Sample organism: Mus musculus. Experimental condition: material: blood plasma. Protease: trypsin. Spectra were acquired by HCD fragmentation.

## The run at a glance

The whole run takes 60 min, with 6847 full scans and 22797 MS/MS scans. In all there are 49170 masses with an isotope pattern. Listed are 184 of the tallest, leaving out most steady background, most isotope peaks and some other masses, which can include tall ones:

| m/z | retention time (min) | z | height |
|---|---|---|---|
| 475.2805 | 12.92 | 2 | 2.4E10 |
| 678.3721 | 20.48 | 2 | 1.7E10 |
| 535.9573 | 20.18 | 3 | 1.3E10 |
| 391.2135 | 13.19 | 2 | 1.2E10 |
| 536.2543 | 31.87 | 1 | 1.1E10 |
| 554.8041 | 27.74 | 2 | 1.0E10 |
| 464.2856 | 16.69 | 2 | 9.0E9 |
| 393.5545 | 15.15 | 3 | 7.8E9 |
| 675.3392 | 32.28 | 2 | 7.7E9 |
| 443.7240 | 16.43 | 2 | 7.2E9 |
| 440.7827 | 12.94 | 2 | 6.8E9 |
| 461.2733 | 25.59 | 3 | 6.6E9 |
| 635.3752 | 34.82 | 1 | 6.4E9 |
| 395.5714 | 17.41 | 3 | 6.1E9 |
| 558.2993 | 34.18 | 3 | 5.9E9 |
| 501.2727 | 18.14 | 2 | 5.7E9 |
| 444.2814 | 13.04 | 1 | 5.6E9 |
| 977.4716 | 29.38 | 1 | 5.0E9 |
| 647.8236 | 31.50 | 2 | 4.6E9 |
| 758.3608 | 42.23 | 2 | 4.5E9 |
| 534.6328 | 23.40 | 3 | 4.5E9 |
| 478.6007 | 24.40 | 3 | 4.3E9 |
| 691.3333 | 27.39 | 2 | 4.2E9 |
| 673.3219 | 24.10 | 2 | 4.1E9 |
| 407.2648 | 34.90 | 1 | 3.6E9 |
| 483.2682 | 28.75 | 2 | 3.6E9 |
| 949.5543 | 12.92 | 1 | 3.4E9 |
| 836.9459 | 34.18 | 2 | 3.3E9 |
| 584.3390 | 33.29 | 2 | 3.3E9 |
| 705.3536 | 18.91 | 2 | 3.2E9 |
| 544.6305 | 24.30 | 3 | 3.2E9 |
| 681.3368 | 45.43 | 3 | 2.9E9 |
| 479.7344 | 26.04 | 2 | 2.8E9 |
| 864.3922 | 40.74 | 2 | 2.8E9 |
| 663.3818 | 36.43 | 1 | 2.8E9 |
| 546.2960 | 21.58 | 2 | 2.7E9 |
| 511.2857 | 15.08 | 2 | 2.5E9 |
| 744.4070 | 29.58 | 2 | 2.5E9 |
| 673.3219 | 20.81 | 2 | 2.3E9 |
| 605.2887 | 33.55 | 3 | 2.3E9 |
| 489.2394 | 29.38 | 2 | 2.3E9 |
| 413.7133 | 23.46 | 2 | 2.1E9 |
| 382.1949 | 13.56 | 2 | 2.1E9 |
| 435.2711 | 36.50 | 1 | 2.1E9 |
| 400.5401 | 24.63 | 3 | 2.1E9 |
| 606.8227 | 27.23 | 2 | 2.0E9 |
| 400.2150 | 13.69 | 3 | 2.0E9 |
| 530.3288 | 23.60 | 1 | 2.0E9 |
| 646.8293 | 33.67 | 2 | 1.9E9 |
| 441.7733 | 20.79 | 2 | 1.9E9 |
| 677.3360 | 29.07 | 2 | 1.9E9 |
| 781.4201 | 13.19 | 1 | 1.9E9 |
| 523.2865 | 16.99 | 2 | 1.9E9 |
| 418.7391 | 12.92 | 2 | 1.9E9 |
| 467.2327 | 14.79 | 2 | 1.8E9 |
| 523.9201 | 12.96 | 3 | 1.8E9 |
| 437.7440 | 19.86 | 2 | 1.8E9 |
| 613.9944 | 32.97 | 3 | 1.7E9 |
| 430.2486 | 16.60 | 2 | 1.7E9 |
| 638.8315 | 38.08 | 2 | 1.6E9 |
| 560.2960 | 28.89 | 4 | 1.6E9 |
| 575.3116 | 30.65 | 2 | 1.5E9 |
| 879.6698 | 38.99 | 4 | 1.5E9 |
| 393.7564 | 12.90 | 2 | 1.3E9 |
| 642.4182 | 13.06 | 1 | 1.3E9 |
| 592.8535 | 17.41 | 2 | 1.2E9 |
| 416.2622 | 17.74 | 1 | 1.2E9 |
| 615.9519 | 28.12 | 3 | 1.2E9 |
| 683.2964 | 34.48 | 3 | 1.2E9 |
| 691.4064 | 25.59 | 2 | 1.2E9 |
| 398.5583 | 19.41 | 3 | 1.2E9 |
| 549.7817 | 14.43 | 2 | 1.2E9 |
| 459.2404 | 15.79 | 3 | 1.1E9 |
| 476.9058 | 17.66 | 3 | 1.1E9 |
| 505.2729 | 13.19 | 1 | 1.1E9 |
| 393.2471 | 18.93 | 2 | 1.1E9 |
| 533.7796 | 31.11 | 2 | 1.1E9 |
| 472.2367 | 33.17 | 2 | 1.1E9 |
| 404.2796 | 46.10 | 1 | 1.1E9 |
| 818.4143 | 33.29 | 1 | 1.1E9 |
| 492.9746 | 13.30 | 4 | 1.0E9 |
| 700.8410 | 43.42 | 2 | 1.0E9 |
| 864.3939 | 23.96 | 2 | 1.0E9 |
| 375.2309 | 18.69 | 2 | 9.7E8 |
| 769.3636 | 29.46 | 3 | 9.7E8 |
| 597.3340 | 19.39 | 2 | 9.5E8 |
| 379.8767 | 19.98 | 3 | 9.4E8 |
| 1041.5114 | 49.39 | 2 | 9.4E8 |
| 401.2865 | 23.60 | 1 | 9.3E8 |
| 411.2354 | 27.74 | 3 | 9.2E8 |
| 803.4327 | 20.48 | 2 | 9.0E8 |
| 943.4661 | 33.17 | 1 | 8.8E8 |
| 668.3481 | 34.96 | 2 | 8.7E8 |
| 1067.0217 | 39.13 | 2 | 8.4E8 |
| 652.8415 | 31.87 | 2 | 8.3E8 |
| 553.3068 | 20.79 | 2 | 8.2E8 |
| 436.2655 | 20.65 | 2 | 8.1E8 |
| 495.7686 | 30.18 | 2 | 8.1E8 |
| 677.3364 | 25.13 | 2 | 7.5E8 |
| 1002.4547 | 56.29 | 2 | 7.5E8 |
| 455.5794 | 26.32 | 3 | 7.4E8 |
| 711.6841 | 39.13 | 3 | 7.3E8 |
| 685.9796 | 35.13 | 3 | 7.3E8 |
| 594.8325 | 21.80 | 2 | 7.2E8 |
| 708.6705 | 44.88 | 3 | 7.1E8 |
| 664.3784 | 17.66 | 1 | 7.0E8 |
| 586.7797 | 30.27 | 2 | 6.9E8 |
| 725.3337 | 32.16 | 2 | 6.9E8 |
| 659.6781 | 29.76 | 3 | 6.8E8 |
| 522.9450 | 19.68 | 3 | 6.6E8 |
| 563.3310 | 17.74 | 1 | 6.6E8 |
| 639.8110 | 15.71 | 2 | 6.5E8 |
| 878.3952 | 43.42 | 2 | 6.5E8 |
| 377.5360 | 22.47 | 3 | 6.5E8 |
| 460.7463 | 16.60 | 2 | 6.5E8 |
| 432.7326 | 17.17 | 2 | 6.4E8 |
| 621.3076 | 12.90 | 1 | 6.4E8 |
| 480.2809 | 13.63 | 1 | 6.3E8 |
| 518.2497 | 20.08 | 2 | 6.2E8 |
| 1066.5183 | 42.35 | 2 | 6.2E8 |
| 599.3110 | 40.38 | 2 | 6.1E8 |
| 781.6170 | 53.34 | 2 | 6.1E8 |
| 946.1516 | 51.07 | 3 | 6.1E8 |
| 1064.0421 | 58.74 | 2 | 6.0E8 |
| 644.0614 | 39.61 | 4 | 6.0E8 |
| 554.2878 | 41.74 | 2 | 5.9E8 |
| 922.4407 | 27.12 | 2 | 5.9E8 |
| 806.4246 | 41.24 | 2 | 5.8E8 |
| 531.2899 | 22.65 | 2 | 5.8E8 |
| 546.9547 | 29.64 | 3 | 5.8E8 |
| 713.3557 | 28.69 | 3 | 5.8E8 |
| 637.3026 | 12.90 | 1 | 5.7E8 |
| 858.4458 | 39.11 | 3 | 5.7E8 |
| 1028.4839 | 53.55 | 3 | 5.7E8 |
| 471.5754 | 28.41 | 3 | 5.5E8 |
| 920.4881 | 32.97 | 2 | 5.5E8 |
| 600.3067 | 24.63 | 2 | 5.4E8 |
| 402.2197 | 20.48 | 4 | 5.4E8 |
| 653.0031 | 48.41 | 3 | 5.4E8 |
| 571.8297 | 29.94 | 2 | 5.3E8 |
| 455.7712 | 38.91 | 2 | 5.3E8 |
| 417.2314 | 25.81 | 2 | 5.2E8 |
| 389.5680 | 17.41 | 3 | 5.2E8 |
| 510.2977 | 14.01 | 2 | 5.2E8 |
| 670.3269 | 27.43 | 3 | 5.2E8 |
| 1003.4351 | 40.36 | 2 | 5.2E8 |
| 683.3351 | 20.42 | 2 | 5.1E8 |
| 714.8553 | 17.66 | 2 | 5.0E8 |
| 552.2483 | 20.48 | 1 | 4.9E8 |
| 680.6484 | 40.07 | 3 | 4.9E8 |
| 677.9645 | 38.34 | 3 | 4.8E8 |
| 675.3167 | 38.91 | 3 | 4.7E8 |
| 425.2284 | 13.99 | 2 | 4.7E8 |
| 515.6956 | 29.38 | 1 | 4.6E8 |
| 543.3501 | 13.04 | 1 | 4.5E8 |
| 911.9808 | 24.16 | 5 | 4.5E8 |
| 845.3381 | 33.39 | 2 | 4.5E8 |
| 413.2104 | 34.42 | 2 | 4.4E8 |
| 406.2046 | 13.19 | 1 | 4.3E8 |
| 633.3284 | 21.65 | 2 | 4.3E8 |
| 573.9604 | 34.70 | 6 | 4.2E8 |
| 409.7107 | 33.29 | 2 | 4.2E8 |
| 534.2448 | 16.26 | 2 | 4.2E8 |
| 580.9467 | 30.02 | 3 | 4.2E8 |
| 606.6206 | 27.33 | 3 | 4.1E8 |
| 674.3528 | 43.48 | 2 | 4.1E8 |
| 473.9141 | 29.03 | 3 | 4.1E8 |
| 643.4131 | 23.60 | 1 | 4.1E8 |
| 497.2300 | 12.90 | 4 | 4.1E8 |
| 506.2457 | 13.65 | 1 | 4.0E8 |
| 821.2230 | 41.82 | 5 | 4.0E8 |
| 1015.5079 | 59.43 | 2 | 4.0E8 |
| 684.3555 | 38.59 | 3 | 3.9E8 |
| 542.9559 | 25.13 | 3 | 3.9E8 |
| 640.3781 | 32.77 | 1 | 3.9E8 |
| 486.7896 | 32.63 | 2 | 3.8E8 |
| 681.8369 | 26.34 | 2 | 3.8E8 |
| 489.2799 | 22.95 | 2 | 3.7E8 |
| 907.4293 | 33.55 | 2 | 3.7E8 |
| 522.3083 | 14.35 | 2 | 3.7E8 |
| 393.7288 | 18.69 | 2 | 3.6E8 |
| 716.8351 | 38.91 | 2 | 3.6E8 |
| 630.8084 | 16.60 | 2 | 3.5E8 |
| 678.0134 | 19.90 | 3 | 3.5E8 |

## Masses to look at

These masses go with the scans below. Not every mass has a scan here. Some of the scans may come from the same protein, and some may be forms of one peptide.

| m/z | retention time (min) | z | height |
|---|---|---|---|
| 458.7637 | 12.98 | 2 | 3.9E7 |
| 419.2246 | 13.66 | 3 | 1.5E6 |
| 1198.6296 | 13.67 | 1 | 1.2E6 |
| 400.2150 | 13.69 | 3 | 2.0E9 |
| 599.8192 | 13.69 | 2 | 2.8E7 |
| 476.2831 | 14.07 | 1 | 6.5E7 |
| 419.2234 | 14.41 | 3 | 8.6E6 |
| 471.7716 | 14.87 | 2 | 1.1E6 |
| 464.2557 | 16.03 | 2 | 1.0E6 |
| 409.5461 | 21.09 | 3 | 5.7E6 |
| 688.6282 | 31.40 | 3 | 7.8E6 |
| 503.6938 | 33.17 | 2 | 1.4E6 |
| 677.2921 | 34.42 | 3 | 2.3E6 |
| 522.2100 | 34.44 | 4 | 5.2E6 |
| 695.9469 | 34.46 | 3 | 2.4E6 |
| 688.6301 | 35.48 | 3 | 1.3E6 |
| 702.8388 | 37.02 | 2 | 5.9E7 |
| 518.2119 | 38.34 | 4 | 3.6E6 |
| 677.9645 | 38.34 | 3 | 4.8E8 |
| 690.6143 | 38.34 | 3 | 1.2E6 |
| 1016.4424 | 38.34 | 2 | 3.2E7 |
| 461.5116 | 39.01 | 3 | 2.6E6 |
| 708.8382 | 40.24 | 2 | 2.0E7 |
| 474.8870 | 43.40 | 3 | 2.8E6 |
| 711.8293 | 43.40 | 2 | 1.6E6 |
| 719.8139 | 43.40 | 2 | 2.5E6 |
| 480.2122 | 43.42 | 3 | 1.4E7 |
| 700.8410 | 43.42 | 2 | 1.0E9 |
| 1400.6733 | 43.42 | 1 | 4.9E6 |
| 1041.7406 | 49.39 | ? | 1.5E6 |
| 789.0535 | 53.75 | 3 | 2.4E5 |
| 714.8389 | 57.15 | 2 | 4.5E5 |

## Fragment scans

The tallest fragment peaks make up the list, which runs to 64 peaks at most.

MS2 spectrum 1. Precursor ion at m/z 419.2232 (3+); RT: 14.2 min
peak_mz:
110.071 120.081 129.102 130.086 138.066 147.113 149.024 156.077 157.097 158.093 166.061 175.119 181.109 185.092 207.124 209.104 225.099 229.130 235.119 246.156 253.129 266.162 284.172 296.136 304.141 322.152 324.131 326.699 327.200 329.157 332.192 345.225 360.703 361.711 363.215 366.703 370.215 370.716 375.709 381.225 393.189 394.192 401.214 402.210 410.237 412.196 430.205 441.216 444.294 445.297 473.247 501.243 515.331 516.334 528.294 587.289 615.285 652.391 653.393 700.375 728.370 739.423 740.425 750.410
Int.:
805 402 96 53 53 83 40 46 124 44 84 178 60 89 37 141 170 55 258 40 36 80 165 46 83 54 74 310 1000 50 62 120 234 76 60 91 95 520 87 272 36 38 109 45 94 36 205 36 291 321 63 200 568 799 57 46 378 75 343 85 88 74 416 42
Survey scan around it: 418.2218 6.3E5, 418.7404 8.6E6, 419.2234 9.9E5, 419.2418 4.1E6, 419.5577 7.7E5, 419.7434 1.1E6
Match: (cam)-RDTANLFPHK
Confidence: weak
Alternative assignments: RD(cam)TANLFPHK [very weak]
Positional isomers that this scan does not fully resolve.
Ions assigned for the first candidate:
mz,ion
147.113,y(1)
284.172,y(2)
381.225,y(3)
528.294,y(4)
329.157,b(2)
430.205,b(3)
501.243,b(4)
615.285,b(5)
728.370,b(6)
129.102,y(1)-H2O
130.086,y(1)-NH3
266.162,y(2)-H2O
363.215,y(3)-H2O
156.077,b(2)-H2O^2
412.196,b(3)-H2O
402.210,a(3)
473.247,a(4)
587.289,a(5)
700.375,a(6)
110.071,Imm-H
120.081,Imm-F

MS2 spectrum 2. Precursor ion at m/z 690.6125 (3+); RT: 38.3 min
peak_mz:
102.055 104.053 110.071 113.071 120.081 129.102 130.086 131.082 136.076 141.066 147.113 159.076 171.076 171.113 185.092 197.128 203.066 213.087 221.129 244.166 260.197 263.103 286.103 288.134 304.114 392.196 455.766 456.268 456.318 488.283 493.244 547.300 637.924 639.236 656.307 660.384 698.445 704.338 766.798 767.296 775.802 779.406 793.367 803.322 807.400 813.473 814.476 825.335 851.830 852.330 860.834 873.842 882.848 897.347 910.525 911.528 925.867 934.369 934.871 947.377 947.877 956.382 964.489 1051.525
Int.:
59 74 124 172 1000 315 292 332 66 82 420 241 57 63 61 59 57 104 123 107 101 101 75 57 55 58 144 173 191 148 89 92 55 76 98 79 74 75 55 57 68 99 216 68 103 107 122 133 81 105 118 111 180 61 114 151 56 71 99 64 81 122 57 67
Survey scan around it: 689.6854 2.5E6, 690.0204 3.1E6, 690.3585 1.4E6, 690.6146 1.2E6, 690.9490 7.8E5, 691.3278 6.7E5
Match: GTFDVEC(cam)LTTDHYTGGMK plus a calcium ion in place of two protons (+37.947 Da), site not determined
Confidence: strong
Ions assigned:
mz,ion
147.113,y(1)
392.196,y(4)
493.244,y(5)
656.307,y(6)
793.367,y(7)
775.802,y(13)^2
825.335,y(14)^2
882.848,y(15)^2
956.382,y(16)^2
637.924,y(16)^3
159.076,b(2)
129.102,y(1)-H2O
130.086,y(1)-NH3
766.798,y(13)-H2O^2
873.842,y(15)-H2O^2
947.377,y(16)-H2O^2
947.877,y(16)-NH3^2
141.066,b(2)-H2O
288.134,b(3)-H2O
131.082,a(2)
263.103,internal-FD
102.055,Imm-E
104.053,Imm-M
110.071,Imm-H
120.081,Imm-F
136.076,Imm-Y
767.296,y(13)-H2O^2 isotope

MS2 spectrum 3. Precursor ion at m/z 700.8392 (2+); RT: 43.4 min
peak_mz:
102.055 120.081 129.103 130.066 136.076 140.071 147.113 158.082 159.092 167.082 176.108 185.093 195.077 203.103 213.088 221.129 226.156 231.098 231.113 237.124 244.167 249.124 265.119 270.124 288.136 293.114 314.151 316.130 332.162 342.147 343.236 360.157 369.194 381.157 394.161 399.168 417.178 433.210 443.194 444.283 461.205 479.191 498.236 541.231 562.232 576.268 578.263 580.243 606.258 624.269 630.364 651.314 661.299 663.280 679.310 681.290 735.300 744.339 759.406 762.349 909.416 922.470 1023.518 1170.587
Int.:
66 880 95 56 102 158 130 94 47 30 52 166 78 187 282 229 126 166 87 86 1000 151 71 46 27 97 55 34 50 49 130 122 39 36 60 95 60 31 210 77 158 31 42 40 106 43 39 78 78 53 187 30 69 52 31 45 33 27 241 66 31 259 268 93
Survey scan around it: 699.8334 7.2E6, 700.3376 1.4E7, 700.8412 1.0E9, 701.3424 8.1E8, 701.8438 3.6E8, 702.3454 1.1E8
Match: ETFTYEWTVPK
Confidence: very strong
Ions assigned:
mz,ion
147.113,y(1)
244.167,y(2)
343.236,y(3)
444.283,y(4)
630.364,y(5)
759.406,y(6)
922.470,y(7)
1023.518,y(8)
1170.587,y(9)
231.098,b(2)
129.103,y(1)-H2O
226.156,y(2)-H2O
213.088,b(2)-H2O
360.157,b(3)-H2O
461.205,b(4)-H2O
624.269,b(5)-H2O
102.055,a(1)
203.103,a(2)
221.129,internal-TF-CO
231.113,internal-TF-H2O
237.124,internal-TY-CO
249.124,internal-TF
265.119,internal-TY
270.124,internal-WT-H2O
288.136,internal-WT
293.114,internal-YE
316.130,internal-EW
394.161,internal-TYE
399.168,internal-EWT-H2O
417.178,internal-EWT
479.191,internal-YEW
541.231,internal-FTYE
580.243,internal-TYEW
120.081,Imm-F
136.076,Imm-Y
159.092,Imm-W

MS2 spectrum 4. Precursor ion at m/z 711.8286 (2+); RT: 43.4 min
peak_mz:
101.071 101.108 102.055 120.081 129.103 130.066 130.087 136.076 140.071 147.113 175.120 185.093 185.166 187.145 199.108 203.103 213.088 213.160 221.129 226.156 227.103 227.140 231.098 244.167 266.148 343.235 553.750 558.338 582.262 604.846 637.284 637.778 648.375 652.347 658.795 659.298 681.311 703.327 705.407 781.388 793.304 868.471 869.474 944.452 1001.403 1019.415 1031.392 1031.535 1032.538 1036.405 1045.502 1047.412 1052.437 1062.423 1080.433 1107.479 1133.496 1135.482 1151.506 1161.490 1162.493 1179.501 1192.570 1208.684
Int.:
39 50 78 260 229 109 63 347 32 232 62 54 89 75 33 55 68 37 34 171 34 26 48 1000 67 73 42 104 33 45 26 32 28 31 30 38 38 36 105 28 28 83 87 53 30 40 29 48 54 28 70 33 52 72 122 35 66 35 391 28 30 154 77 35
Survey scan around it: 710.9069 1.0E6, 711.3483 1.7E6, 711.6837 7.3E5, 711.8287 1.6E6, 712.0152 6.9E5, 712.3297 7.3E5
Against scan 3, this peptide measures about 21.98 Da heavier. The peaks in common include scan 3's b(2), y(1), y(2) and y(3). Moved by the same mass: that scan's y(6) to 781.388, y(7) to 944.452, y(8) to 1045.502, y(9) to 1192.570.
Match: ETFTYEWTVPK + a sodium ion in place of a proton (+21.982 Da) (site open)
Confidence: strong
Ions assigned:
mz,ion
147.113,y(1)
244.167,y(2)
343.235,y(3)
781.388,y(6)
944.452,y(7)
1045.502,y(8)
1192.570,y(9)
231.098,b(2)
793.304,b(6)
1080.433,b(8)
1179.501,b(9)
129.103,y(1)-H2O
130.087,y(1)-NH3
226.156,y(2)-H2O
227.140,y(2)-NH3
213.088,b(2)-H2O
1062.423,b(8)-H2O
1161.490,b(9)-H2O
102.055,a(1)
203.103,a(2)
1052.437,a(8)
1151.506,a(9)
703.327,parent-NH3^2
101.108,Imm-K
120.081,Imm-F
136.076,Imm-Y
1162.493,b(9)-H2O isotope

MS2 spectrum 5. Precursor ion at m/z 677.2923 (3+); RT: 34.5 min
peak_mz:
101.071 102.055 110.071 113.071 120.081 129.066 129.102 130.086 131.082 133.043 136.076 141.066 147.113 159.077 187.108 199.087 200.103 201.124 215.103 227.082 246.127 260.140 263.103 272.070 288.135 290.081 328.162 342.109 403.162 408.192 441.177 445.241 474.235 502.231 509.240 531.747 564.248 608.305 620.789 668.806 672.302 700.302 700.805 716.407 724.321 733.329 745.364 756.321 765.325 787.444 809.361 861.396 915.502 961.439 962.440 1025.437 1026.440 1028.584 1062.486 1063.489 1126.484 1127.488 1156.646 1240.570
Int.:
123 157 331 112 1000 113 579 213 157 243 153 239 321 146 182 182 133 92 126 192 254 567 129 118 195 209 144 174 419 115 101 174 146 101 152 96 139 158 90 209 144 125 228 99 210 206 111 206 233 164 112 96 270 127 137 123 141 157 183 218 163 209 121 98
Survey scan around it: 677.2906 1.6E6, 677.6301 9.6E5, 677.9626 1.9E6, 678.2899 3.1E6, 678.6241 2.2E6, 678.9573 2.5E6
Match: GTFD(-h2o)VEC(cam)LTTDHYTGGM(ox)K
Confidence: strong
Ions assigned:
mz,ion
147.113,y(1)
408.192,y(4)
509.240,y(5)
672.302,y(6)
809.361,y(7)
1025.437,y(9)
1126.484,y(10)
700.302,y(12)^2
159.077,b(2)
403.162,b(4)
502.231,b(5)
129.102,y(1)-H2O
130.086,y(1)-NH3
445.241,y(5)-CH4SO
608.305,y(6)-CH4SO
745.364,y(7)-CH4SO
961.439,y(9)-CH4SO
1062.486,y(10)-CH4SO
141.066,b(2)-H2O
288.135,b(3)-H2O
131.082,a(2)
474.235,a(5)
102.055,Imm-E
110.071,Imm-H
120.081,Imm-F
133.043,Imm-C(cam)
136.076,Imm-Y
962.440,y(9)-CH4SO isotope
1026.440,y(9) isotope
1063.489,y(10)-CH4SO isotope
1127.488,y(10) isotope

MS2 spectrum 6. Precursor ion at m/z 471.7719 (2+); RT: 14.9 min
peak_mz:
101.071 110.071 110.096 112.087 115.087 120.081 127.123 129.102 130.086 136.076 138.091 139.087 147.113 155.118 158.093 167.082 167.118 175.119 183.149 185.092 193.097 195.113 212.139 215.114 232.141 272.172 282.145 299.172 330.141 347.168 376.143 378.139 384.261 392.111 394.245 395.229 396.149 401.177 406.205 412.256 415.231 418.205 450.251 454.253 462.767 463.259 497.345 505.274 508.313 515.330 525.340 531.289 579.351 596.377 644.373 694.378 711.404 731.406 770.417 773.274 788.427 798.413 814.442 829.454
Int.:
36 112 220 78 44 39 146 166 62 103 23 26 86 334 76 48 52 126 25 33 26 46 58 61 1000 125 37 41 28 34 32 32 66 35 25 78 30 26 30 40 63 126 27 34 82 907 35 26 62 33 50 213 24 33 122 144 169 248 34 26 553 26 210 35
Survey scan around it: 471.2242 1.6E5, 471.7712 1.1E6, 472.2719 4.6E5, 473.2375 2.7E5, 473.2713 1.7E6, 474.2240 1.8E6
Match: (+26)-KGSLLADGR
Confidence: strong
Ions assigned:
mz,ion
175.119,y(1)
232.141,y(2)
347.168,y(3)
418.205,y(4)
531.289,y(5)
644.373,y(6)
731.406,y(7)
788.427,y(8)
155.118,b(1)
212.139,b(2)
299.172,b(3)
412.256,b(4)
525.340,b(5)
596.377,b(6)
711.404,b(7)
158.093,y(1)-NH3
215.114,y(2)-NH3
330.141,y(3)-NH3
401.177,y(4)-NH3
770.417,y(8)-H2O
195.113,b(2)-NH3
282.145,b(3)-NH3
394.245,b(4)-H2O
395.229,b(4)-NH3
508.313,b(5)-NH3
579.351,b(6)-NH3
694.378,b(7)-NH3
127.123,a(1)
384.261,a(4)
497.345,a(5)
462.767,parent-H2O^2
463.259,parent-NH3^2
112.087,Imm-R-NH3

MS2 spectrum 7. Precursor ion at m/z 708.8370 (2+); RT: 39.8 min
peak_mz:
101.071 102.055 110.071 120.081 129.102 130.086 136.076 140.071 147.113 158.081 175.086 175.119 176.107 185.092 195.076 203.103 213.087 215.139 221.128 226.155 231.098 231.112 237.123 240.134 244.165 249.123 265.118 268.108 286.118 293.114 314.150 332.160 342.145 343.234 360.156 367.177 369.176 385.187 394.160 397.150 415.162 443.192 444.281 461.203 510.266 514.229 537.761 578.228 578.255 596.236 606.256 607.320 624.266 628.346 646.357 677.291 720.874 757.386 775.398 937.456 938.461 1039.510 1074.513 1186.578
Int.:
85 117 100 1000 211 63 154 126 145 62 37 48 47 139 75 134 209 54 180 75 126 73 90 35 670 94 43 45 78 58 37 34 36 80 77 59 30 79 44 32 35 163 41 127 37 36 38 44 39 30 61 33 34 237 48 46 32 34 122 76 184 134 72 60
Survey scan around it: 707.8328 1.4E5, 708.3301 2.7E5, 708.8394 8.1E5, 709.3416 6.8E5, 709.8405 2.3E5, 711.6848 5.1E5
Compared with scan 3, this peptide measures about 16.00 Da heavier. Shared peaks include scan 3's b(2), y(1), y(2), y(3) and y(4). Moved by the same mass: that scan's y(5) to 646.357, y(6) to 775.398, y(7) to 938.461, y(8) to 1039.510, y(9) to 1186.578.
Match: ETFTYEW(ox)TVPK
Confidence: strong
Ions assigned:
mz,ion
147.113,y(1)
244.165,y(2)
343.234,y(3)
444.281,y(4)
646.357,y(5)
775.398,y(6)
938.461,y(7)
1039.510,y(8)
1186.578,y(9)
231.098,b(2)
129.102,y(1)-H2O
130.086,y(1)-NH3
226.155,y(2)-H2O
628.346,y(5)-H2O
757.386,y(6)-H2O
213.087,b(2)-H2O
360.156,b(3)-H2O
461.203,b(4)-H2O
624.266,b(5)-H2O
102.055,a(1)
203.103,a(2)
221.128,internal-TF-CO
231.112,internal-TF-H2O
237.123,internal-TY-CO
249.123,internal-TF
265.118,internal-TY
293.114,internal-YE
394.160,internal-TYE
596.236,internal-TYEW(ox)
120.081,Imm-F
136.076,Imm-Y

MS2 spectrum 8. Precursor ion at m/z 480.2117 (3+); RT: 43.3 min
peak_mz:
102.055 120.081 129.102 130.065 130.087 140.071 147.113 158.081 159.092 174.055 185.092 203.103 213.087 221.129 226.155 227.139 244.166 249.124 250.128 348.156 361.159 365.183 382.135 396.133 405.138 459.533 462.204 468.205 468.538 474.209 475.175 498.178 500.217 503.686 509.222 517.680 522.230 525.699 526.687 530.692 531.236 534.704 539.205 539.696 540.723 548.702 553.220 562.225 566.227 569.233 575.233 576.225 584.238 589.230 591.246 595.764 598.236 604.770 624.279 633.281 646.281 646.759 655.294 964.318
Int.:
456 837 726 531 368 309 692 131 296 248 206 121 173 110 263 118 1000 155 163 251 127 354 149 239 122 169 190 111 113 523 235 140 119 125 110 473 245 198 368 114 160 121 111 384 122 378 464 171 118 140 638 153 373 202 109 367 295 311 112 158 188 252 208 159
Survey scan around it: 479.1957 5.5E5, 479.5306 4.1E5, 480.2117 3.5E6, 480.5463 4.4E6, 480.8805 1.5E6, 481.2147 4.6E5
Match: ETFTYEWTVPK and a calcium ion in place of two protons (+37.947 Da), position not fixed by the fragments
Confidence: strong
Ions assigned:
mz,ion
147.113,y(1)
244.166,y(2)
531.236,y(8)^2
604.770,y(9)^2
655.294,y(10)^2
129.102,y(1)-H2O
130.087,y(1)-NH3
226.155,y(2)-H2O
227.139,y(2)-NH3
522.230,y(8)-H2O^2
595.764,y(9)-H2O^2
213.087,b(2)-H2O
102.055,a(1)
203.103,a(2)
474.209,parent-H2O^3
120.081,Imm-F
159.092,Imm-W

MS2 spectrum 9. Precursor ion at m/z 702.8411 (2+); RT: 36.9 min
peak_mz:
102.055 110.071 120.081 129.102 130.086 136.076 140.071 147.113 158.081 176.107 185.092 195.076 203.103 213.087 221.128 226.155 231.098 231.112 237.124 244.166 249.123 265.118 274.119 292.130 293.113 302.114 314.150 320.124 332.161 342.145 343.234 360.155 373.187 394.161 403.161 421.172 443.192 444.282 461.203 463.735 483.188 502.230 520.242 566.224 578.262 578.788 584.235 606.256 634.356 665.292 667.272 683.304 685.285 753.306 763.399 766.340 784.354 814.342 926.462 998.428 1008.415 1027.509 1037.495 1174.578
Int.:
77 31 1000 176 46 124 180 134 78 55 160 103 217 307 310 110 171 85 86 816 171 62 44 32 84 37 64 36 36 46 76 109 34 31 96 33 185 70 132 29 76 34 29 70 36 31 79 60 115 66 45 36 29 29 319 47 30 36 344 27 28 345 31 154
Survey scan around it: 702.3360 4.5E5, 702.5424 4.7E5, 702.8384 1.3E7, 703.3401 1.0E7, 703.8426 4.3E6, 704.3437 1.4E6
Against scan 3, the neutral mass is about 4.00 Da heavier. The peaks in common include scan 3's b(2), y(1), y(2), y(3) and y(4). Moved by the same mass: that scan's y(5) to 634.356, y(6) to 763.399, y(7) to 926.462, y(8) to 1027.509, y(9) to 1174.578.
Match: ETFTYEW(kyn)TVPK
Confidence: strong
Ions assigned:
mz,ion
147.113,y(1)
244.166,y(2)
343.234,y(3)
444.282,y(4)
634.356,y(5)
763.399,y(6)
926.462,y(7)
463.735,y(7)^2
1027.509,y(8)
1174.578,y(9)
231.098,b(2)
129.102,y(1)-H2O
130.086,y(1)-NH3
226.155,y(2)-H2O
578.788,y(9)-H2O^2
213.087,b(2)-H2O
360.155,b(3)-H2O
461.203,b(4)-H2O
753.306,b(6)-H2O
102.055,a(1)
203.103,a(2)
221.128,internal-TF-CO
231.112,internal-TF-H2O
237.124,internal-TY-CO
249.123,internal-TF
265.118,internal-TY
274.119,internal-W(kyn)T-H2O
292.130,internal-W(kyn)T
293.113,internal-YE
302.114,internal-EW(kyn)-H2O
320.124,internal-EW(kyn)
394.161,internal-TYE
403.161,internal-EW(kyn)T-H2O
421.172,internal-EW(kyn)T
483.188,internal-YEW(kyn)
520.242,internal-EW(kyn)TV
584.235,internal-TYEW(kyn)
120.081,Imm-F
136.076,Imm-Y

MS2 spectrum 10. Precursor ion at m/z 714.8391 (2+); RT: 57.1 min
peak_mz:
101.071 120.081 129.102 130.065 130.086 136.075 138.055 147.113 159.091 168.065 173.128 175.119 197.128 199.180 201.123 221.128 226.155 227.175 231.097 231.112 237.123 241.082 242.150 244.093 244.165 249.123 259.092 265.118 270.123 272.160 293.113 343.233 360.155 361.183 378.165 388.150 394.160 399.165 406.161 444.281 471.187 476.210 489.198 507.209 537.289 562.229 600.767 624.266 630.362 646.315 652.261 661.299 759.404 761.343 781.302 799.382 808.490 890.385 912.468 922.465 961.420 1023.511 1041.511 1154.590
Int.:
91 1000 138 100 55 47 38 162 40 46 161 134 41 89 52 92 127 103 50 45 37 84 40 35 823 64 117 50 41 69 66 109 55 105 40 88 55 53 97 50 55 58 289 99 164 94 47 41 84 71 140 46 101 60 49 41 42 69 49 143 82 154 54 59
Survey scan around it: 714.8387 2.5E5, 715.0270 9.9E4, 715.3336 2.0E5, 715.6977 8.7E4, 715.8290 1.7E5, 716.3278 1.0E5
Compared with scan 3, the neutral mass is about 28.00 Da heavier. Recurring here: scan 3's y(1), y(2), y(3), y(4), y(5), y(6), y(7) and y(8). Shifted by that mass: scan 3's b(2) to 259.092.
Match: (fo)-ETFTYEWTVPK
Confidence: moderate
Alternative assignments: ET(fo)FTYEWTVPK [very weak]
Positional isomers that this scan does not fully resolve.
Ions assigned for the first candidate:
mz,ion
147.113,y(1)
244.165,y(2)
343.233,y(3)
444.281,y(4)
630.362,y(5)
759.404,y(6)
922.465,y(7)
1023.511,y(8)
259.092,b(2)
406.161,b(3)
507.209,b(4)
129.102,y(1)-H2O
130.086,y(1)-NH3
226.155,y(2)-H2O
241.082,b(2)-H2O
388.150,b(3)-H2O
489.198,b(4)-H2O
652.261,b(5)-H2O
781.302,b(6)-H2O
231.097,a(2)
378.165,a(3)
173.128,internal-TV-CO
197.128,internal-VP
201.123,internal-TV
221.128,internal-TF-CO
231.112,internal-TF-H2O
237.123,internal-TY-CO
249.123,internal-TF
265.118,internal-TY
293.113,internal-YE
394.160,internal-TYE
120.081,Imm-F
136.075,Imm-Y
159.091,Imm-W

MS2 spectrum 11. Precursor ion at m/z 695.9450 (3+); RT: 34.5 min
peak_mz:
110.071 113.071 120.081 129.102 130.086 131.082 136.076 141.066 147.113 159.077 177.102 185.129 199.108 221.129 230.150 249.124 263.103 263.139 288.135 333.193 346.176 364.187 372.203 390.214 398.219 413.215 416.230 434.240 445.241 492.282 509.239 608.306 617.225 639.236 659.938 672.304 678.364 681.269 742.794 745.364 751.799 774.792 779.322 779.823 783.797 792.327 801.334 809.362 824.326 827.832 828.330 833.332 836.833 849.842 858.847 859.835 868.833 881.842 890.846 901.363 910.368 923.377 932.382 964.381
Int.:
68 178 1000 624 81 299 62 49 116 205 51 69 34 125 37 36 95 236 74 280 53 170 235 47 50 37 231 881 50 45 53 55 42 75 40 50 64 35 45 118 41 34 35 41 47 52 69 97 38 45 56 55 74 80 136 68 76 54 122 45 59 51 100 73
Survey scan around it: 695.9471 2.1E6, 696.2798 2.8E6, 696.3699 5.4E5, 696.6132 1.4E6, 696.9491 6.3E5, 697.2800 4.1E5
Match: GTFDVEC(cam)LTTDHYTGGM(ox)K + a calcium ion in place of two protons (+37.947 Da) (site open)
Confidence: weak
Ions assigned:
mz,ion
147.113,y(1)
509.239,y(5)
672.304,y(6)
809.362,y(7)
783.797,y(13)^2
833.332,y(14)^2
890.846,y(15)^2
964.381,y(16)^2
159.077,b(2)
129.102,y(1)-H2O
130.086,y(1)-NH3
230.150,y(2)-CH4SO
445.241,y(5)-CH4SO
608.306,y(6)-CH4SO
745.364,y(7)-CH4SO
751.799,y(13)-CH4SO^2
774.792,y(13)-H2O^2
801.334,y(14)-CH4SO^2
824.326,y(14)-H2O^2
858.847,y(15)-CH4SO^2
881.842,y(15)-H2O^2
932.382,y(16)-CH4SO^2
141.066,b(2)-H2O
288.135,b(3)-H2O
131.082,a(2)
110.071,Imm-H
120.081,Imm-F
136.076,Imm-Y

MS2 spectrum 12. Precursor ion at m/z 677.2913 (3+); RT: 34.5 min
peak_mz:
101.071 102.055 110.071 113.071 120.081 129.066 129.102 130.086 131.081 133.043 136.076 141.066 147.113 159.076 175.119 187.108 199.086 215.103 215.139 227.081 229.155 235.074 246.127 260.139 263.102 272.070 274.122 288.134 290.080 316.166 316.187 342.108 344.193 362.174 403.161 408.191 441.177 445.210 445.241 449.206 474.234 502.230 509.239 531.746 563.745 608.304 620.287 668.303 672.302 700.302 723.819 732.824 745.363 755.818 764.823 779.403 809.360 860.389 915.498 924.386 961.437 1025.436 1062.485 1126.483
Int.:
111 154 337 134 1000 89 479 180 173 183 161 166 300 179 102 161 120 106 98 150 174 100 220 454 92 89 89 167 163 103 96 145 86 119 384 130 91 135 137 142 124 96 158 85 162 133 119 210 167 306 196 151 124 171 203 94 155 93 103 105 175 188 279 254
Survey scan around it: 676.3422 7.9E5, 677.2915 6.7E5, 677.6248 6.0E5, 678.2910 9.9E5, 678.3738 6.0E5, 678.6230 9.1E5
The same precursor as scan 5 and at about the same time. Recurring here: scan 5's y(1), y(4), y(5), y(6), y(7), y(9), y(10) and y(12)^2.
Match: GTFD(-h2o)VEC(cam)LTTDHYTGGM(ox)K
Confidence: strong
Ions assigned:
mz,ion
147.113,y(1)
408.191,y(4)
509.239,y(5)
672.302,y(6)
809.360,y(7)
924.386,y(8)
1025.436,y(9)
1126.483,y(10)
563.745,y(10)^2
620.287,y(11)^2
700.302,y(12)^2
764.823,y(13)^2
159.076,b(2)
403.161,b(4)
502.230,b(5)
129.102,y(1)-H2O
130.086,y(1)-NH3
344.193,y(4)-CH4SO
445.241,y(5)-CH4SO
608.304,y(6)-CH4SO
745.363,y(7)-CH4SO
860.389,y(8)-CH4SO
961.437,y(9)-CH4SO
1062.485,y(10)-CH4SO
531.746,y(10)-CH4SO^2
668.303,y(12)-CH4SO^2
732.824,y(13)-CH4SO^2
755.818,y(13)-H2O^2
141.066,b(2)-H2O
288.134,b(3)-H2O
131.081,a(2)
474.234,a(5)
215.139,internal-LT
246.127,internal-C(cam)L-CO
272.070,internal-EC(cam)-H2O
274.122,internal-C(cam)L
290.080,internal-EC(cam)
316.187,internal-LTT
445.210,internal-TFD(-h2o)V
102.055,Imm-E
110.071,Imm-H
120.081,Imm-F
133.043,Imm-C(cam)
136.076,Imm-Y

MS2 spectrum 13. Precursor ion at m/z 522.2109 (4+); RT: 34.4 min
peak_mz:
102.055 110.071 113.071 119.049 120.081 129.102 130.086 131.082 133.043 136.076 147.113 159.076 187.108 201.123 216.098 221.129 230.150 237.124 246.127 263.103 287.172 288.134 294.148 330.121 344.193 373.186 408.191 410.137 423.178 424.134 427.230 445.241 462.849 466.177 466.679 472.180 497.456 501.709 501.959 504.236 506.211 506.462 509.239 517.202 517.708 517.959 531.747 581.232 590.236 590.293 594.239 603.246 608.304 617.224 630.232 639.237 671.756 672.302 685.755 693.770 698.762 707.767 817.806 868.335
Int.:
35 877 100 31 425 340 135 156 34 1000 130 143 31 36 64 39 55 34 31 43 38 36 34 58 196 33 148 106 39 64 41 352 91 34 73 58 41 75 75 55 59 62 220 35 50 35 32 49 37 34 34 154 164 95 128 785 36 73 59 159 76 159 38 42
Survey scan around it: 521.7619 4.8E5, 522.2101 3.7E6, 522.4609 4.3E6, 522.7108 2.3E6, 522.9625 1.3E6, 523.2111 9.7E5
Match: GTFDVEC(cam)LTTDHYTGGM(ox)K with a calcium ion in place of two protons (+37.947 Da) (unlocalised)
Confidence: weak
Ions assigned:
mz,ion
147.113,y(1)
294.148,y(2)
408.191,y(4)
509.239,y(5)
672.302,y(6)
594.239,y(15)^3
159.076,b(2)
707.767,b(12)^2
868.335,b(15)^2
129.102,y(1)-H2O
130.086,y(1)-NH3
230.150,y(2)-CH4SO
287.172,y(3)-CH4SO
344.193,y(4)-CH4SO
445.241,y(5)-CH4SO
608.304,y(6)-CH4SO
288.134,b(3)-H2O
698.762,b(12)-H2O^2
131.082,a(2)
506.211,parent-CH4SO^4
517.708,parent-H2O^4
517.959,parent-NH3^4
216.098,internal-TGG
263.103,internal-FD
517.202,internal-TDHY
110.071,Imm-H
120.081,Imm-F
133.043,Imm-C(cam)
136.076,Imm-Y
506.462,parent-CH4SO^4 isotope

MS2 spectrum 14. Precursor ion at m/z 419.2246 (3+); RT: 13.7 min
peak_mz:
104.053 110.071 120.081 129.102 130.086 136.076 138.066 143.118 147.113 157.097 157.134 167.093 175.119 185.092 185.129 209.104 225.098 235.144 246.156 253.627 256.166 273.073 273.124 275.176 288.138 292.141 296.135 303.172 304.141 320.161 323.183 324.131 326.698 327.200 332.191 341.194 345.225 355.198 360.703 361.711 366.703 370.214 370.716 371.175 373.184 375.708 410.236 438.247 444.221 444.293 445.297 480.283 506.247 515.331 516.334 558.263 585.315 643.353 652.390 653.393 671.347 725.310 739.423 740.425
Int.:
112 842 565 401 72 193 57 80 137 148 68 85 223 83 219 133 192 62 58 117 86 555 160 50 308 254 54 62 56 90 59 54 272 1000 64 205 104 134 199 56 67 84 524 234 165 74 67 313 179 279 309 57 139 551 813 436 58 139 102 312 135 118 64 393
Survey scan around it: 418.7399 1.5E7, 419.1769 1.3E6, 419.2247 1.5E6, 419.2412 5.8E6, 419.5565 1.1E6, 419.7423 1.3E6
Match: RDTANLFPH(cam)K
Confidence: moderate
Ions assigned:
mz,ion
147.113,y(1)
341.194,y(2)
438.247,y(3)
585.315,y(4)
373.184,b(3)
444.221,b(4)
558.263,b(5)
671.347,b(6)
129.102,y(1)-H2O
130.086,y(1)-NH3
323.183,y(2)-H2O
643.353,a(6)
110.071,Imm-H
120.081,Imm-F

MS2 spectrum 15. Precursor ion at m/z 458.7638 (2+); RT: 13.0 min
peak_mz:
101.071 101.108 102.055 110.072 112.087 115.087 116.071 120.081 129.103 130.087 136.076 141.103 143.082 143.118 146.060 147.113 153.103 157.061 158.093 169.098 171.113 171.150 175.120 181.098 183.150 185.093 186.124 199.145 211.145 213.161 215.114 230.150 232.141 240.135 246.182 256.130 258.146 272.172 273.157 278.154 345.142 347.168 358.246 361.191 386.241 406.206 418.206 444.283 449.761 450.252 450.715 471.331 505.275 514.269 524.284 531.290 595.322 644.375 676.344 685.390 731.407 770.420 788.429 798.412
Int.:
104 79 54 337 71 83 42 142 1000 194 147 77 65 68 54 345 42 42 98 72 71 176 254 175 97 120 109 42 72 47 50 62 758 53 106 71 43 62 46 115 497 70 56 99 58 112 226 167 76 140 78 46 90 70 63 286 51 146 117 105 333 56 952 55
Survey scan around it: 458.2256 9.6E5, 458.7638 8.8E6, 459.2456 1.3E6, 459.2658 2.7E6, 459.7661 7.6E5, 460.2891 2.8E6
Against scan 6, the neutral mass is about 26.02 Da lighter. Shared peaks include scan 6's y(1), y(2), y(3), y(4), y(5), y(6), y(7) and y(8). Shifted by that mass: scan 6's b(2) to 186.124, b(3) to 273.157, b(4) to 386.241, b(7) to 685.390.
Match: KGSLLADGR
Confidence: very strong
Ions assigned:
mz,ion
175.120,y(1)
232.141,y(2)
347.168,y(3)
418.206,y(4)
531.290,y(5)
644.375,y(6)
731.407,y(7)
788.429,y(8)
186.124,b(2)
273.157,b(3)
386.241,b(4)
685.390,b(7)
158.093,y(1)-NH3
215.114,y(2)-NH3
770.420,y(8)-H2O
169.098,b(2)-NH3
256.130,b(3)-NH3
101.108,a(1)
358.246,a(4)
449.761,parent-H2O^2
450.252,parent-NH3^2
240.135,internal-GSL-H2O
258.146,internal-GSL
112.087,Imm-R-NH3

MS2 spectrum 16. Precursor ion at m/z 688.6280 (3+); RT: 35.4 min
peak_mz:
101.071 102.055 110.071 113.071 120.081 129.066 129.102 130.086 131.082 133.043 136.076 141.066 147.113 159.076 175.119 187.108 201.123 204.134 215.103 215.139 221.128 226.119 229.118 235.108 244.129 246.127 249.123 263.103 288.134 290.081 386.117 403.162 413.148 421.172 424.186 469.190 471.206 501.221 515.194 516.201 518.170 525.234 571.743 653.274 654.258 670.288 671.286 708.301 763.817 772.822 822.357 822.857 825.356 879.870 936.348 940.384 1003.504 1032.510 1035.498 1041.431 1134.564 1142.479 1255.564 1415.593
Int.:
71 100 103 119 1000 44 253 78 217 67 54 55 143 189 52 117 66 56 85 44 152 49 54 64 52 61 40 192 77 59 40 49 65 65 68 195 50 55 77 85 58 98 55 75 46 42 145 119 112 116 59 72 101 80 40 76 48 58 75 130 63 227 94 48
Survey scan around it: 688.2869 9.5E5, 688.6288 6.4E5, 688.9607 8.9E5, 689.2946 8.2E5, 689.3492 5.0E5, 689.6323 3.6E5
Compared with scan 2, the neutral mass is about 5.95 Da lighter. The peaks in common include that scan's b(2) and y(1). Shifted by that mass, divided by the ion's charge: scan 2's y(13)^2 to 772.822, y(14)^2 to 822.357, y(15)^2 to 879.870.
Match: GTFDVEC(cam)LTTDHYTGGM(diox)K
Confidence: strong
Ions assigned:
mz,ion
147.113,y(1)
424.186,y(4)
525.234,y(5)
825.356,y(7)
940.384,y(8)
1041.431,y(9)
1142.479,y(10)
571.743,y(10)^2
1255.564,y(11)
1415.593,y(12)
708.301,y(12)^2
772.822,y(13)^2
822.357,y(14)^2
879.870,y(15)^2
159.076,b(2)
421.172,b(4)
129.102,y(1)-H2O
130.086,y(1)-NH3
670.288,y(6)-H2O
763.817,y(13)-H2O^2
141.066,b(2)-H2O
288.134,b(3)-H2O
403.162,b(4)-H2O
131.082,a(2)
187.108,internal-DV-CO
201.123,internal-VE-CO
215.103,internal-DV
215.139,internal-LT
221.128,internal-TF-CO
229.118,internal-VE
235.108,internal-FD-CO
249.123,internal-TF
263.103,internal-FD
290.081,internal-EC(cam)
102.055,Imm-E
110.071,Imm-H
120.081,Imm-F
133.043,Imm-C(cam)
136.076,Imm-Y
822.857,y(14)^2 isotope

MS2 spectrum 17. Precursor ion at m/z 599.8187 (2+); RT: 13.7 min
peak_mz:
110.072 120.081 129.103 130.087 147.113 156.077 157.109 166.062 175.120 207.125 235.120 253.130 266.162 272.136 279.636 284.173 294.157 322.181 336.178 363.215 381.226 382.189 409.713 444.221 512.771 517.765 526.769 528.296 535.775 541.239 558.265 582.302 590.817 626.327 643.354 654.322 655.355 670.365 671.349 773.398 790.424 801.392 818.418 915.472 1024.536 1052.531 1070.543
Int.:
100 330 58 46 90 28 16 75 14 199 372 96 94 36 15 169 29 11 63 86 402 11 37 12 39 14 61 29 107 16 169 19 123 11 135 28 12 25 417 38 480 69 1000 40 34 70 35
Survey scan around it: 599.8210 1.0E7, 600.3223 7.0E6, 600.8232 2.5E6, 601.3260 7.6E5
Match: RDTANLFPHK
Confidence: very strong
Ions assigned:
mz,ion
147.113,y(1)
284.173,y(2)
381.226,y(3)
528.296,y(4)
272.136,b(2)
444.221,b(4)
558.265,b(5)
279.636,b(5)^2
671.349,b(6)
336.178,b(6)^2
818.418,b(7)
409.713,b(7)^2
915.472,b(8)
1052.531,b(9)
526.769,b(9)^2
129.103,y(1)-H2O
130.087,y(1)-NH3
266.162,y(2)-H2O
363.215,y(3)-H2O
512.771,y(9)-H2O^2
541.239,b(5)-NH3
654.322,b(6)-NH3
801.392,b(7)-NH3
517.765,b(9)-H2O^2
643.354,a(6)
790.424,a(7)
1024.536,a(9)
590.817,parent-H2O^2
207.125,internal-PH-CO
235.120,internal-PH
382.189,internal-FPH
110.072,Imm-H
120.081,Imm-F

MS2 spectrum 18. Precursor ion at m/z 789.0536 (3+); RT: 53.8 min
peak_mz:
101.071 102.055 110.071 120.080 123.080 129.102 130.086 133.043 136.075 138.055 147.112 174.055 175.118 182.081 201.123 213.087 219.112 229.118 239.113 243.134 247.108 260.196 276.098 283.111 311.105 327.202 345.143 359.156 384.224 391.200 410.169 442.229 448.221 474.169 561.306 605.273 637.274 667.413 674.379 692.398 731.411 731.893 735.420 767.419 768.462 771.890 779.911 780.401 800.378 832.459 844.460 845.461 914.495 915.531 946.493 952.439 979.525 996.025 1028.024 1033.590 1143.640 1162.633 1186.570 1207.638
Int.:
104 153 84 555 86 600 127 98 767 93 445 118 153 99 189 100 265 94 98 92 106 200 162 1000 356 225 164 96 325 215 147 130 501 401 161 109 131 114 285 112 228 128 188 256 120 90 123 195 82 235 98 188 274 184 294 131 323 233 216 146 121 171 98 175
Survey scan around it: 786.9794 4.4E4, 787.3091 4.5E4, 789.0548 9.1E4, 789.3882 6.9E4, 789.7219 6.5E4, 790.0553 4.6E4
Match: M(ox)YYSGVDPTKDIFTGLIGPM(ox)K
Confidence: very strong
Ions assigned:
mz,ion
147.112,y(1)
391.200,y(3)
448.221,y(4)
561.306,y(5)
731.411,y(7)
832.459,y(8)
979.525,y(9)
1207.638,y(11)
767.419,y(14)^2
946.493,y(18)^2
1028.024,y(19)^2
311.105,b(2)
474.169,b(3)
637.274,b(11)^2
129.102,y(1)-H2O
130.086,y(1)-NH3
327.202,y(3)-CH4SO
384.224,y(4)-CH4SO
667.413,y(7)-CH4SO
768.462,y(8)-CH4SO
915.531,y(9)-CH4SO
1143.640,y(11)-CH4SO
735.420,y(14)-CH4SO^2
914.495,y(18)-CH4SO^2
996.025,y(19)-CH4SO^2
247.108,b(2)-CH4SO
410.169,b(3)-CH4SO
283.111,a(2)
201.123,internal-DI-CO
213.087,internal-DP
229.118,internal-DI
359.156,internal-SGVD
442.229,internal-DPTK
120.080,Imm-F
136.075,Imm-Y

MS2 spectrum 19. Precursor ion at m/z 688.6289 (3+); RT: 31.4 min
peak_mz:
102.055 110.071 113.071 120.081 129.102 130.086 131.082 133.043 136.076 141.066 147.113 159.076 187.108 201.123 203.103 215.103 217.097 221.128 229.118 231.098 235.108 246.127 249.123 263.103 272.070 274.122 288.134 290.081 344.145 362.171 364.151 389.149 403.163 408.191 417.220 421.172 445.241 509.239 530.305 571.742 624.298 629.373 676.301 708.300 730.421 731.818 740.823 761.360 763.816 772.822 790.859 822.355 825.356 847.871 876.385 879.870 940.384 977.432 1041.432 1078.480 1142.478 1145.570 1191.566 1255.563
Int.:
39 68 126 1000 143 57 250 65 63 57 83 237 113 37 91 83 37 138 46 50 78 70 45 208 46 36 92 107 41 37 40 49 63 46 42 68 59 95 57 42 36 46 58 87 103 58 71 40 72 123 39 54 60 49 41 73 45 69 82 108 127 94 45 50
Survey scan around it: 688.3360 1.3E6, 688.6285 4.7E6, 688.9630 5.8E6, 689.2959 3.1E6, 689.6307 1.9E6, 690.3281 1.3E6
Compared with scan 5, the neutral mass is about 34.01 Da heavier. Shared peaks include that scan's b(2), y(1), y(4) and y(5).
Match: GTFDVEC(cam)LTTDH(ox)YTGGM(ox)K
Confidence: moderate
Ions assigned:
mz,ion
147.113,y(1)
408.191,y(4)
509.239,y(5)
825.356,y(7)
940.384,y(8)
1041.432,y(9)
1142.478,y(10)
571.742,y(10)^2
1255.563,y(11)
708.300,y(12)^2
772.822,y(13)^2
822.355,y(14)^2
879.870,y(15)^2
159.076,b(2)
421.172,b(4)
129.102,y(1)-H2O
130.086,y(1)-NH3
445.241,y(5)-CH4SO
761.360,y(7)-CH4SO
876.385,y(8)-CH4SO
977.432,y(9)-CH4SO
1078.480,y(10)-CH4SO
1191.566,y(11)-CH4SO
676.301,y(12)-CH4SO^2
740.823,y(13)-CH4SO^2
763.816,y(13)-H2O^2
847.871,y(15)-CH4SO^2
141.066,b(2)-H2O
288.134,b(3)-H2O
403.163,b(4)-H2O
131.082,a(2)
187.108,internal-DV-CO
201.123,internal-VE-CO
203.103,internal-TT
215.103,internal-DV
221.128,internal-TF-CO
229.118,internal-VE
235.108,internal-FD-CO
246.127,internal-C(cam)L-CO
249.123,internal-TF
263.103,internal-FD
272.070,internal-EC(cam)-H2O
274.122,internal-C(cam)L
290.081,internal-EC(cam)
344.145,internal-DVE
362.171,internal-FDV
364.151,internal-TFD
389.149,internal-VEC(cam)
102.055,Imm-E
110.071,Imm-H
120.081,Imm-F
133.043,Imm-C(cam)
136.076,Imm-Y

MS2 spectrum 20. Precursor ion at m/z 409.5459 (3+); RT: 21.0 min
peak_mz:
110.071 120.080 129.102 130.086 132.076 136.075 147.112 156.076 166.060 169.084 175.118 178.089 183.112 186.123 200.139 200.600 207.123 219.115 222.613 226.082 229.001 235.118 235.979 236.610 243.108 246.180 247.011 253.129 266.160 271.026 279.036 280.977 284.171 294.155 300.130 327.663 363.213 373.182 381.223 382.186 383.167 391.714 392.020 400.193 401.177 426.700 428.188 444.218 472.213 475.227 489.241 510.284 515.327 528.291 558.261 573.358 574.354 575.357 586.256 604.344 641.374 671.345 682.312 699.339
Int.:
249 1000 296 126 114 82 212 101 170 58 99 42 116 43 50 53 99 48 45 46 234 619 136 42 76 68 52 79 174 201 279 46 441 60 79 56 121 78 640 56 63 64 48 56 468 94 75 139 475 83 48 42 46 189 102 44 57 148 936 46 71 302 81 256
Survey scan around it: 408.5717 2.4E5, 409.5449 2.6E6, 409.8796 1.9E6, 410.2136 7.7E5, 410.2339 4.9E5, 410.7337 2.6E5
Relative to scan 17, this peptide measures about 27.99 Da heavier. The peaks in common include scan 17's y(1), y(2), y(3) and y(4). Moved by the same mass: that scan's b(2) to 300.130, b(4) to 472.213, b(5) to 586.256, b(6) to 699.339.
Match: (fo)-RDTANLFPHK
Confidence: strong
Ions assigned:
mz,ion
147.112,y(1)
284.171,y(2)
381.223,y(3)
528.291,y(4)
641.374,y(5)
300.130,b(2)
401.177,b(3)
472.213,b(4)
236.610,b(4)^2
586.256,b(5)
699.339,b(6)
129.102,y(1)-H2O
130.086,y(1)-NH3
266.160,y(2)-H2O
363.213,y(3)-H2O
510.284,y(4)-H2O
383.167,b(3)-H2O
682.312,b(6)-NH3
373.182,a(3)
444.218,a(4)
558.261,a(5)
671.345,a(6)
207.123,internal-PH-CO
235.118,internal-PH
382.186,internal-FPH
110.071,Imm-H
120.080,Imm-F

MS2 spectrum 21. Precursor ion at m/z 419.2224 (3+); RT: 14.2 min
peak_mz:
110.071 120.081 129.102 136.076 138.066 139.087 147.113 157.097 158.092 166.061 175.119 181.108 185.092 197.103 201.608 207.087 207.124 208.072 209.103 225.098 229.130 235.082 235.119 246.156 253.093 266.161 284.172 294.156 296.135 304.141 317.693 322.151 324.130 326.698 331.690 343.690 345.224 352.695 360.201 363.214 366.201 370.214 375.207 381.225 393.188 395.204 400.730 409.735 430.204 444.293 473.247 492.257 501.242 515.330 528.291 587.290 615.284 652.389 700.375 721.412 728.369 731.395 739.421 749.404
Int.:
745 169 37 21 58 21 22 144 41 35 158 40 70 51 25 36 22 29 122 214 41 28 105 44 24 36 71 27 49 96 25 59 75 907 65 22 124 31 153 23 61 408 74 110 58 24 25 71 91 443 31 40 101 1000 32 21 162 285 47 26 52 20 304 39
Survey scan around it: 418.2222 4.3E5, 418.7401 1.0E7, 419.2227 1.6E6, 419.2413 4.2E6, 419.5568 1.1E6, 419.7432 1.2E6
Against scan 17, this peptide measures about 57.02 Da heavier. The peaks in common include scan 17's y(1), y(2), y(3) and y(4). Moved by the same mass: that scan's b(4) to 501.242, b(5) to 615.284, b(6) to 728.369.
Match: (cam)-RDTANLFPHK
Confidence: weak
Alternative assignments: RD(cam)TANLFPHK [very weak]
Positional isomers that this scan does not fully resolve.
Ions assigned for the first candidate:
mz,ion
147.113,y(1)
284.172,y(2)
381.225,y(3)
528.291,y(4)
430.204,b(3)
501.242,b(4)
615.284,b(5)
728.369,b(6)
129.102,y(1)-H2O
266.161,y(2)-H2O
363.214,y(3)-H2O
473.247,a(4)
587.290,a(5)
700.375,a(6)
110.071,Imm-H
120.081,Imm-F

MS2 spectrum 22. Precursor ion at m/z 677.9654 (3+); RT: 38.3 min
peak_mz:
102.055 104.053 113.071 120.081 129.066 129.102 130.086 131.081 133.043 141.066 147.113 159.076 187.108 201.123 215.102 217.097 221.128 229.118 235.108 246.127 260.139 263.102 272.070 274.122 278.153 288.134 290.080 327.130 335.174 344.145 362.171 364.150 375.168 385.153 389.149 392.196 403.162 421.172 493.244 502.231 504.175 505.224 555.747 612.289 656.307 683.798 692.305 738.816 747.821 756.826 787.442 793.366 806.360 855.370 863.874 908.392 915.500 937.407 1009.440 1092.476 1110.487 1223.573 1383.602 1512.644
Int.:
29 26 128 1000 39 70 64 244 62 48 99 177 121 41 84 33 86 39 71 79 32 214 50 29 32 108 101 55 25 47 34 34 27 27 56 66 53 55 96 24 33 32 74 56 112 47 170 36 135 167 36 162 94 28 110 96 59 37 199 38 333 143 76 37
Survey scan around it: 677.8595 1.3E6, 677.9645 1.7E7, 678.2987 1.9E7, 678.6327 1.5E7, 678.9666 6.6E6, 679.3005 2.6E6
Relative to scan 16, this peptide measures about 31.99 Da lighter. Shared peaks include that scan's b(2), b(4) and y(1). Moved by the same mass: that scan's y(4) to 392.196, y(5) to 493.244, y(7) to 793.366, y(8) to 908.392, y(9) to 1009.440.
Match: GTFDVEC(cam)LTTDHYTGGMK
Confidence: very strong
Ions assigned:
mz,ion
147.113,y(1)
278.153,y(2)
335.174,y(3)
392.196,y(4)
493.244,y(5)
656.307,y(6)
793.366,y(7)
908.392,y(8)
1009.440,y(9)
505.224,y(9)^2
1110.487,y(10)
555.747,y(10)^2
1223.573,y(11)
612.289,y(11)^2
1383.602,y(12)
692.305,y(12)^2
1512.644,y(13)
756.826,y(13)^2
806.360,y(14)^2
863.874,y(15)^2
937.407,y(16)^2
159.076,b(2)
421.172,b(4)
129.102,y(1)-H2O
130.086,y(1)-NH3
375.168,y(4)-NH3
1092.476,y(10)-H2O
683.798,y(12)-NH3^2
747.821,y(13)-H2O^2
141.066,b(2)-H2O
288.134,b(3)-H2O
403.162,b(4)-H2O
502.231,b(5)-H2O
131.081,a(2)
187.108,internal-DV-CO
201.123,internal-VE-CO
215.102,internal-DV
229.118,internal-VE
235.108,internal-FD-CO
246.127,internal-C(cam)L-CO
263.102,internal-FD
272.070,internal-EC(cam)-H2O
274.122,internal-C(cam)L
290.080,internal-EC(cam)
344.145,internal-DVE
362.171,internal-FDV
364.150,internal-TFD
389.149,internal-VEC(cam)
504.175,internal-DVEC(cam)
102.055,Imm-E
104.053,Imm-M
120.081,Imm-F
133.043,Imm-C(cam)

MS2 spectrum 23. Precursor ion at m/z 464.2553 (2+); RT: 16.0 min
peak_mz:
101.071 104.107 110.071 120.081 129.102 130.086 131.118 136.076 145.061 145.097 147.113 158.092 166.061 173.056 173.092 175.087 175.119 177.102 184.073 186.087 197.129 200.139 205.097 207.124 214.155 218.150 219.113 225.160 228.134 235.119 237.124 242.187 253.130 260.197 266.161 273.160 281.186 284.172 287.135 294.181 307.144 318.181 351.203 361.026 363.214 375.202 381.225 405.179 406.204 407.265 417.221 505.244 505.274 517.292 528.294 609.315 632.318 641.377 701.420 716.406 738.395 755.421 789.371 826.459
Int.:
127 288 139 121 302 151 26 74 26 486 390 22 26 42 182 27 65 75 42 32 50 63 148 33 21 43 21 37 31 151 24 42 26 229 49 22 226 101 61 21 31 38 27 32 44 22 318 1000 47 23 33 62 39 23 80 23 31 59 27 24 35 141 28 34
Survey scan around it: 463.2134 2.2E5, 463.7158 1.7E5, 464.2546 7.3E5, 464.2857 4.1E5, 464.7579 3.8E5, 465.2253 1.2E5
Compared with scan 17, the neutral mass is about 271.13 Da lighter. The peaks in common include scan 17's y(1), y(2), y(3) and y(4). Moved by the same mass: that scan's b(4) to 173.092 (b(2) here), b(5) to 287.135 (b(3) here).
Match: TANLFPHK
Confidence: very strong
Ions assigned:
mz,ion
147.113,y(1)
284.172,y(2)
381.225,y(3)
528.294,y(4)
641.377,y(5)
755.421,y(6)
826.459,y(7)
173.092,b(2)
287.135,b(3)
129.102,y(1)-H2O
130.086,y(1)-NH3
266.161,y(2)-H2O
363.214,y(3)-H2O
738.395,y(6)-NH3
145.097,a(2)
375.202,internal-NLF
110.071,Imm-H
120.081,Imm-F

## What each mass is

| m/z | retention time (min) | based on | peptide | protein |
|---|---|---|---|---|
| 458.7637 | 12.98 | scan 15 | KGSLLADGR | Cp |
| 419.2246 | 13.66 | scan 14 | RDTANLFPH(cam)K (uncertain) | Cp, if the peptide is right |
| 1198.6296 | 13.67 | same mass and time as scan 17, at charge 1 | RDTANLFPHK | Cp |
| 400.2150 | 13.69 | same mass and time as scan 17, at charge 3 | RDTANLFPHK | Cp |
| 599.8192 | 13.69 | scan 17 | RDTANLFPHK | Cp |
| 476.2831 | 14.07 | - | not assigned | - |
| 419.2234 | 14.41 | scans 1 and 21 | (cam)-RDTANLFPHK (uncertain) | Cp, if the peptide is right |
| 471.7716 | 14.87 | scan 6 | (+26)-KGSLLADGR | Cp |
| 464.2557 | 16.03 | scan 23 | TANLFPHK | Cp |
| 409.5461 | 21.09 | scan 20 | (fo)-RDTANLFPHK | Cp |
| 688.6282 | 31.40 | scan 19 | GTFDVEC(cam)LTTDH(ox)YTGGM(ox)K (uncertain) | Cp, if the peptide is right |
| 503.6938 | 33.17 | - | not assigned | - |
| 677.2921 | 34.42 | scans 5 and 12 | GTFD(-h2o)VEC(cam)LTTDHYTGGM(ox)K | Cp |
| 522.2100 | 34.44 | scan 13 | GTFDVEC(cam)LTTDHYTGGM(ox)K, carrying a calcium ion in place of two protons (+37.947 Da) at an undetermined site (only a guess) | Cp, if the peptide is right |
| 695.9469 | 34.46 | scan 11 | GTFDVEC(cam)LTTDHYTGGM(ox)K plus a calcium ion in place of two protons (+37.947 Da), site not determined (only a guess) | Cp, if the peptide is right |
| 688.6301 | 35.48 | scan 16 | GTFDVEC(cam)LTTDHYTGGM(diox)K | Cp |
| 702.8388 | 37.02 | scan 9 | ETFTYEW(kyn)TVPK | Cp |
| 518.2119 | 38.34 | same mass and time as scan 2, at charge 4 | GTFDVEC(cam)LTTDHYTGGMK + a calcium ion in place of two protons (+37.947 Da) (site open) | Cp |
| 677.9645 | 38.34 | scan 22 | GTFDVEC(cam)LTTDHYTGGMK | Cp |
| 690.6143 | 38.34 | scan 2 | GTFDVEC(cam)LTTDHYTGGMK plus a calcium ion in place of two protons (+37.947 Da), site not determined | Cp |
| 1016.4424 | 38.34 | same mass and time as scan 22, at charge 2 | GTFDVEC(cam)LTTDHYTGGMK | Cp |
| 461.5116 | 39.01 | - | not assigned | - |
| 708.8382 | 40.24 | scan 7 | ETFTYEW(ox)TVPK | Cp |
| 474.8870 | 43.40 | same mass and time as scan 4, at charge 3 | ETFTYEWTVPK, carrying a sodium ion in place of a proton (+21.982 Da) at an undetermined site | Cp |
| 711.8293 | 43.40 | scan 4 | ETFTYEWTVPK + a sodium ion in place of a proton (+21.982 Da) (site open) | Cp |
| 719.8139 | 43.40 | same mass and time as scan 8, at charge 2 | ETFTYEWTVPK plus a calcium ion in place of two protons (+37.947 Da), site not determined | Cp |
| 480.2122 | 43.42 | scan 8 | ETFTYEWTVPK with a calcium ion in place of two protons (+37.947 Da) (unlocalised) | Cp |
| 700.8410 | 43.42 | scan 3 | ETFTYEWTVPK | Cp |
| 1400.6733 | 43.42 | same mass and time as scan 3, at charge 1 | ETFTYEWTVPK | Cp |
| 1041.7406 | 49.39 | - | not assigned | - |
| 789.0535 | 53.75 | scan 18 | M(ox)YYSGVDPTKDIFTGLIGPM(ox)K | Cp |
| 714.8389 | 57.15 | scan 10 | (fo)-ETFTYEWTVPK (site uncertain) | Cp |

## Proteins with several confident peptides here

- Scans 2, 3, 4, 5, 6, 7, 8, 9, 10, 12, 15, 16, 17, 18, 20, 22 and 23: 6 peptides of Ceruloplasmin (Cp, Q61147). These scans cover residues 508-518, 533-553, 557-565, 667-676 and 688-705 of its 1061 residues. Scans 1, 11, 13, 14, 19 and 21 may belong here too.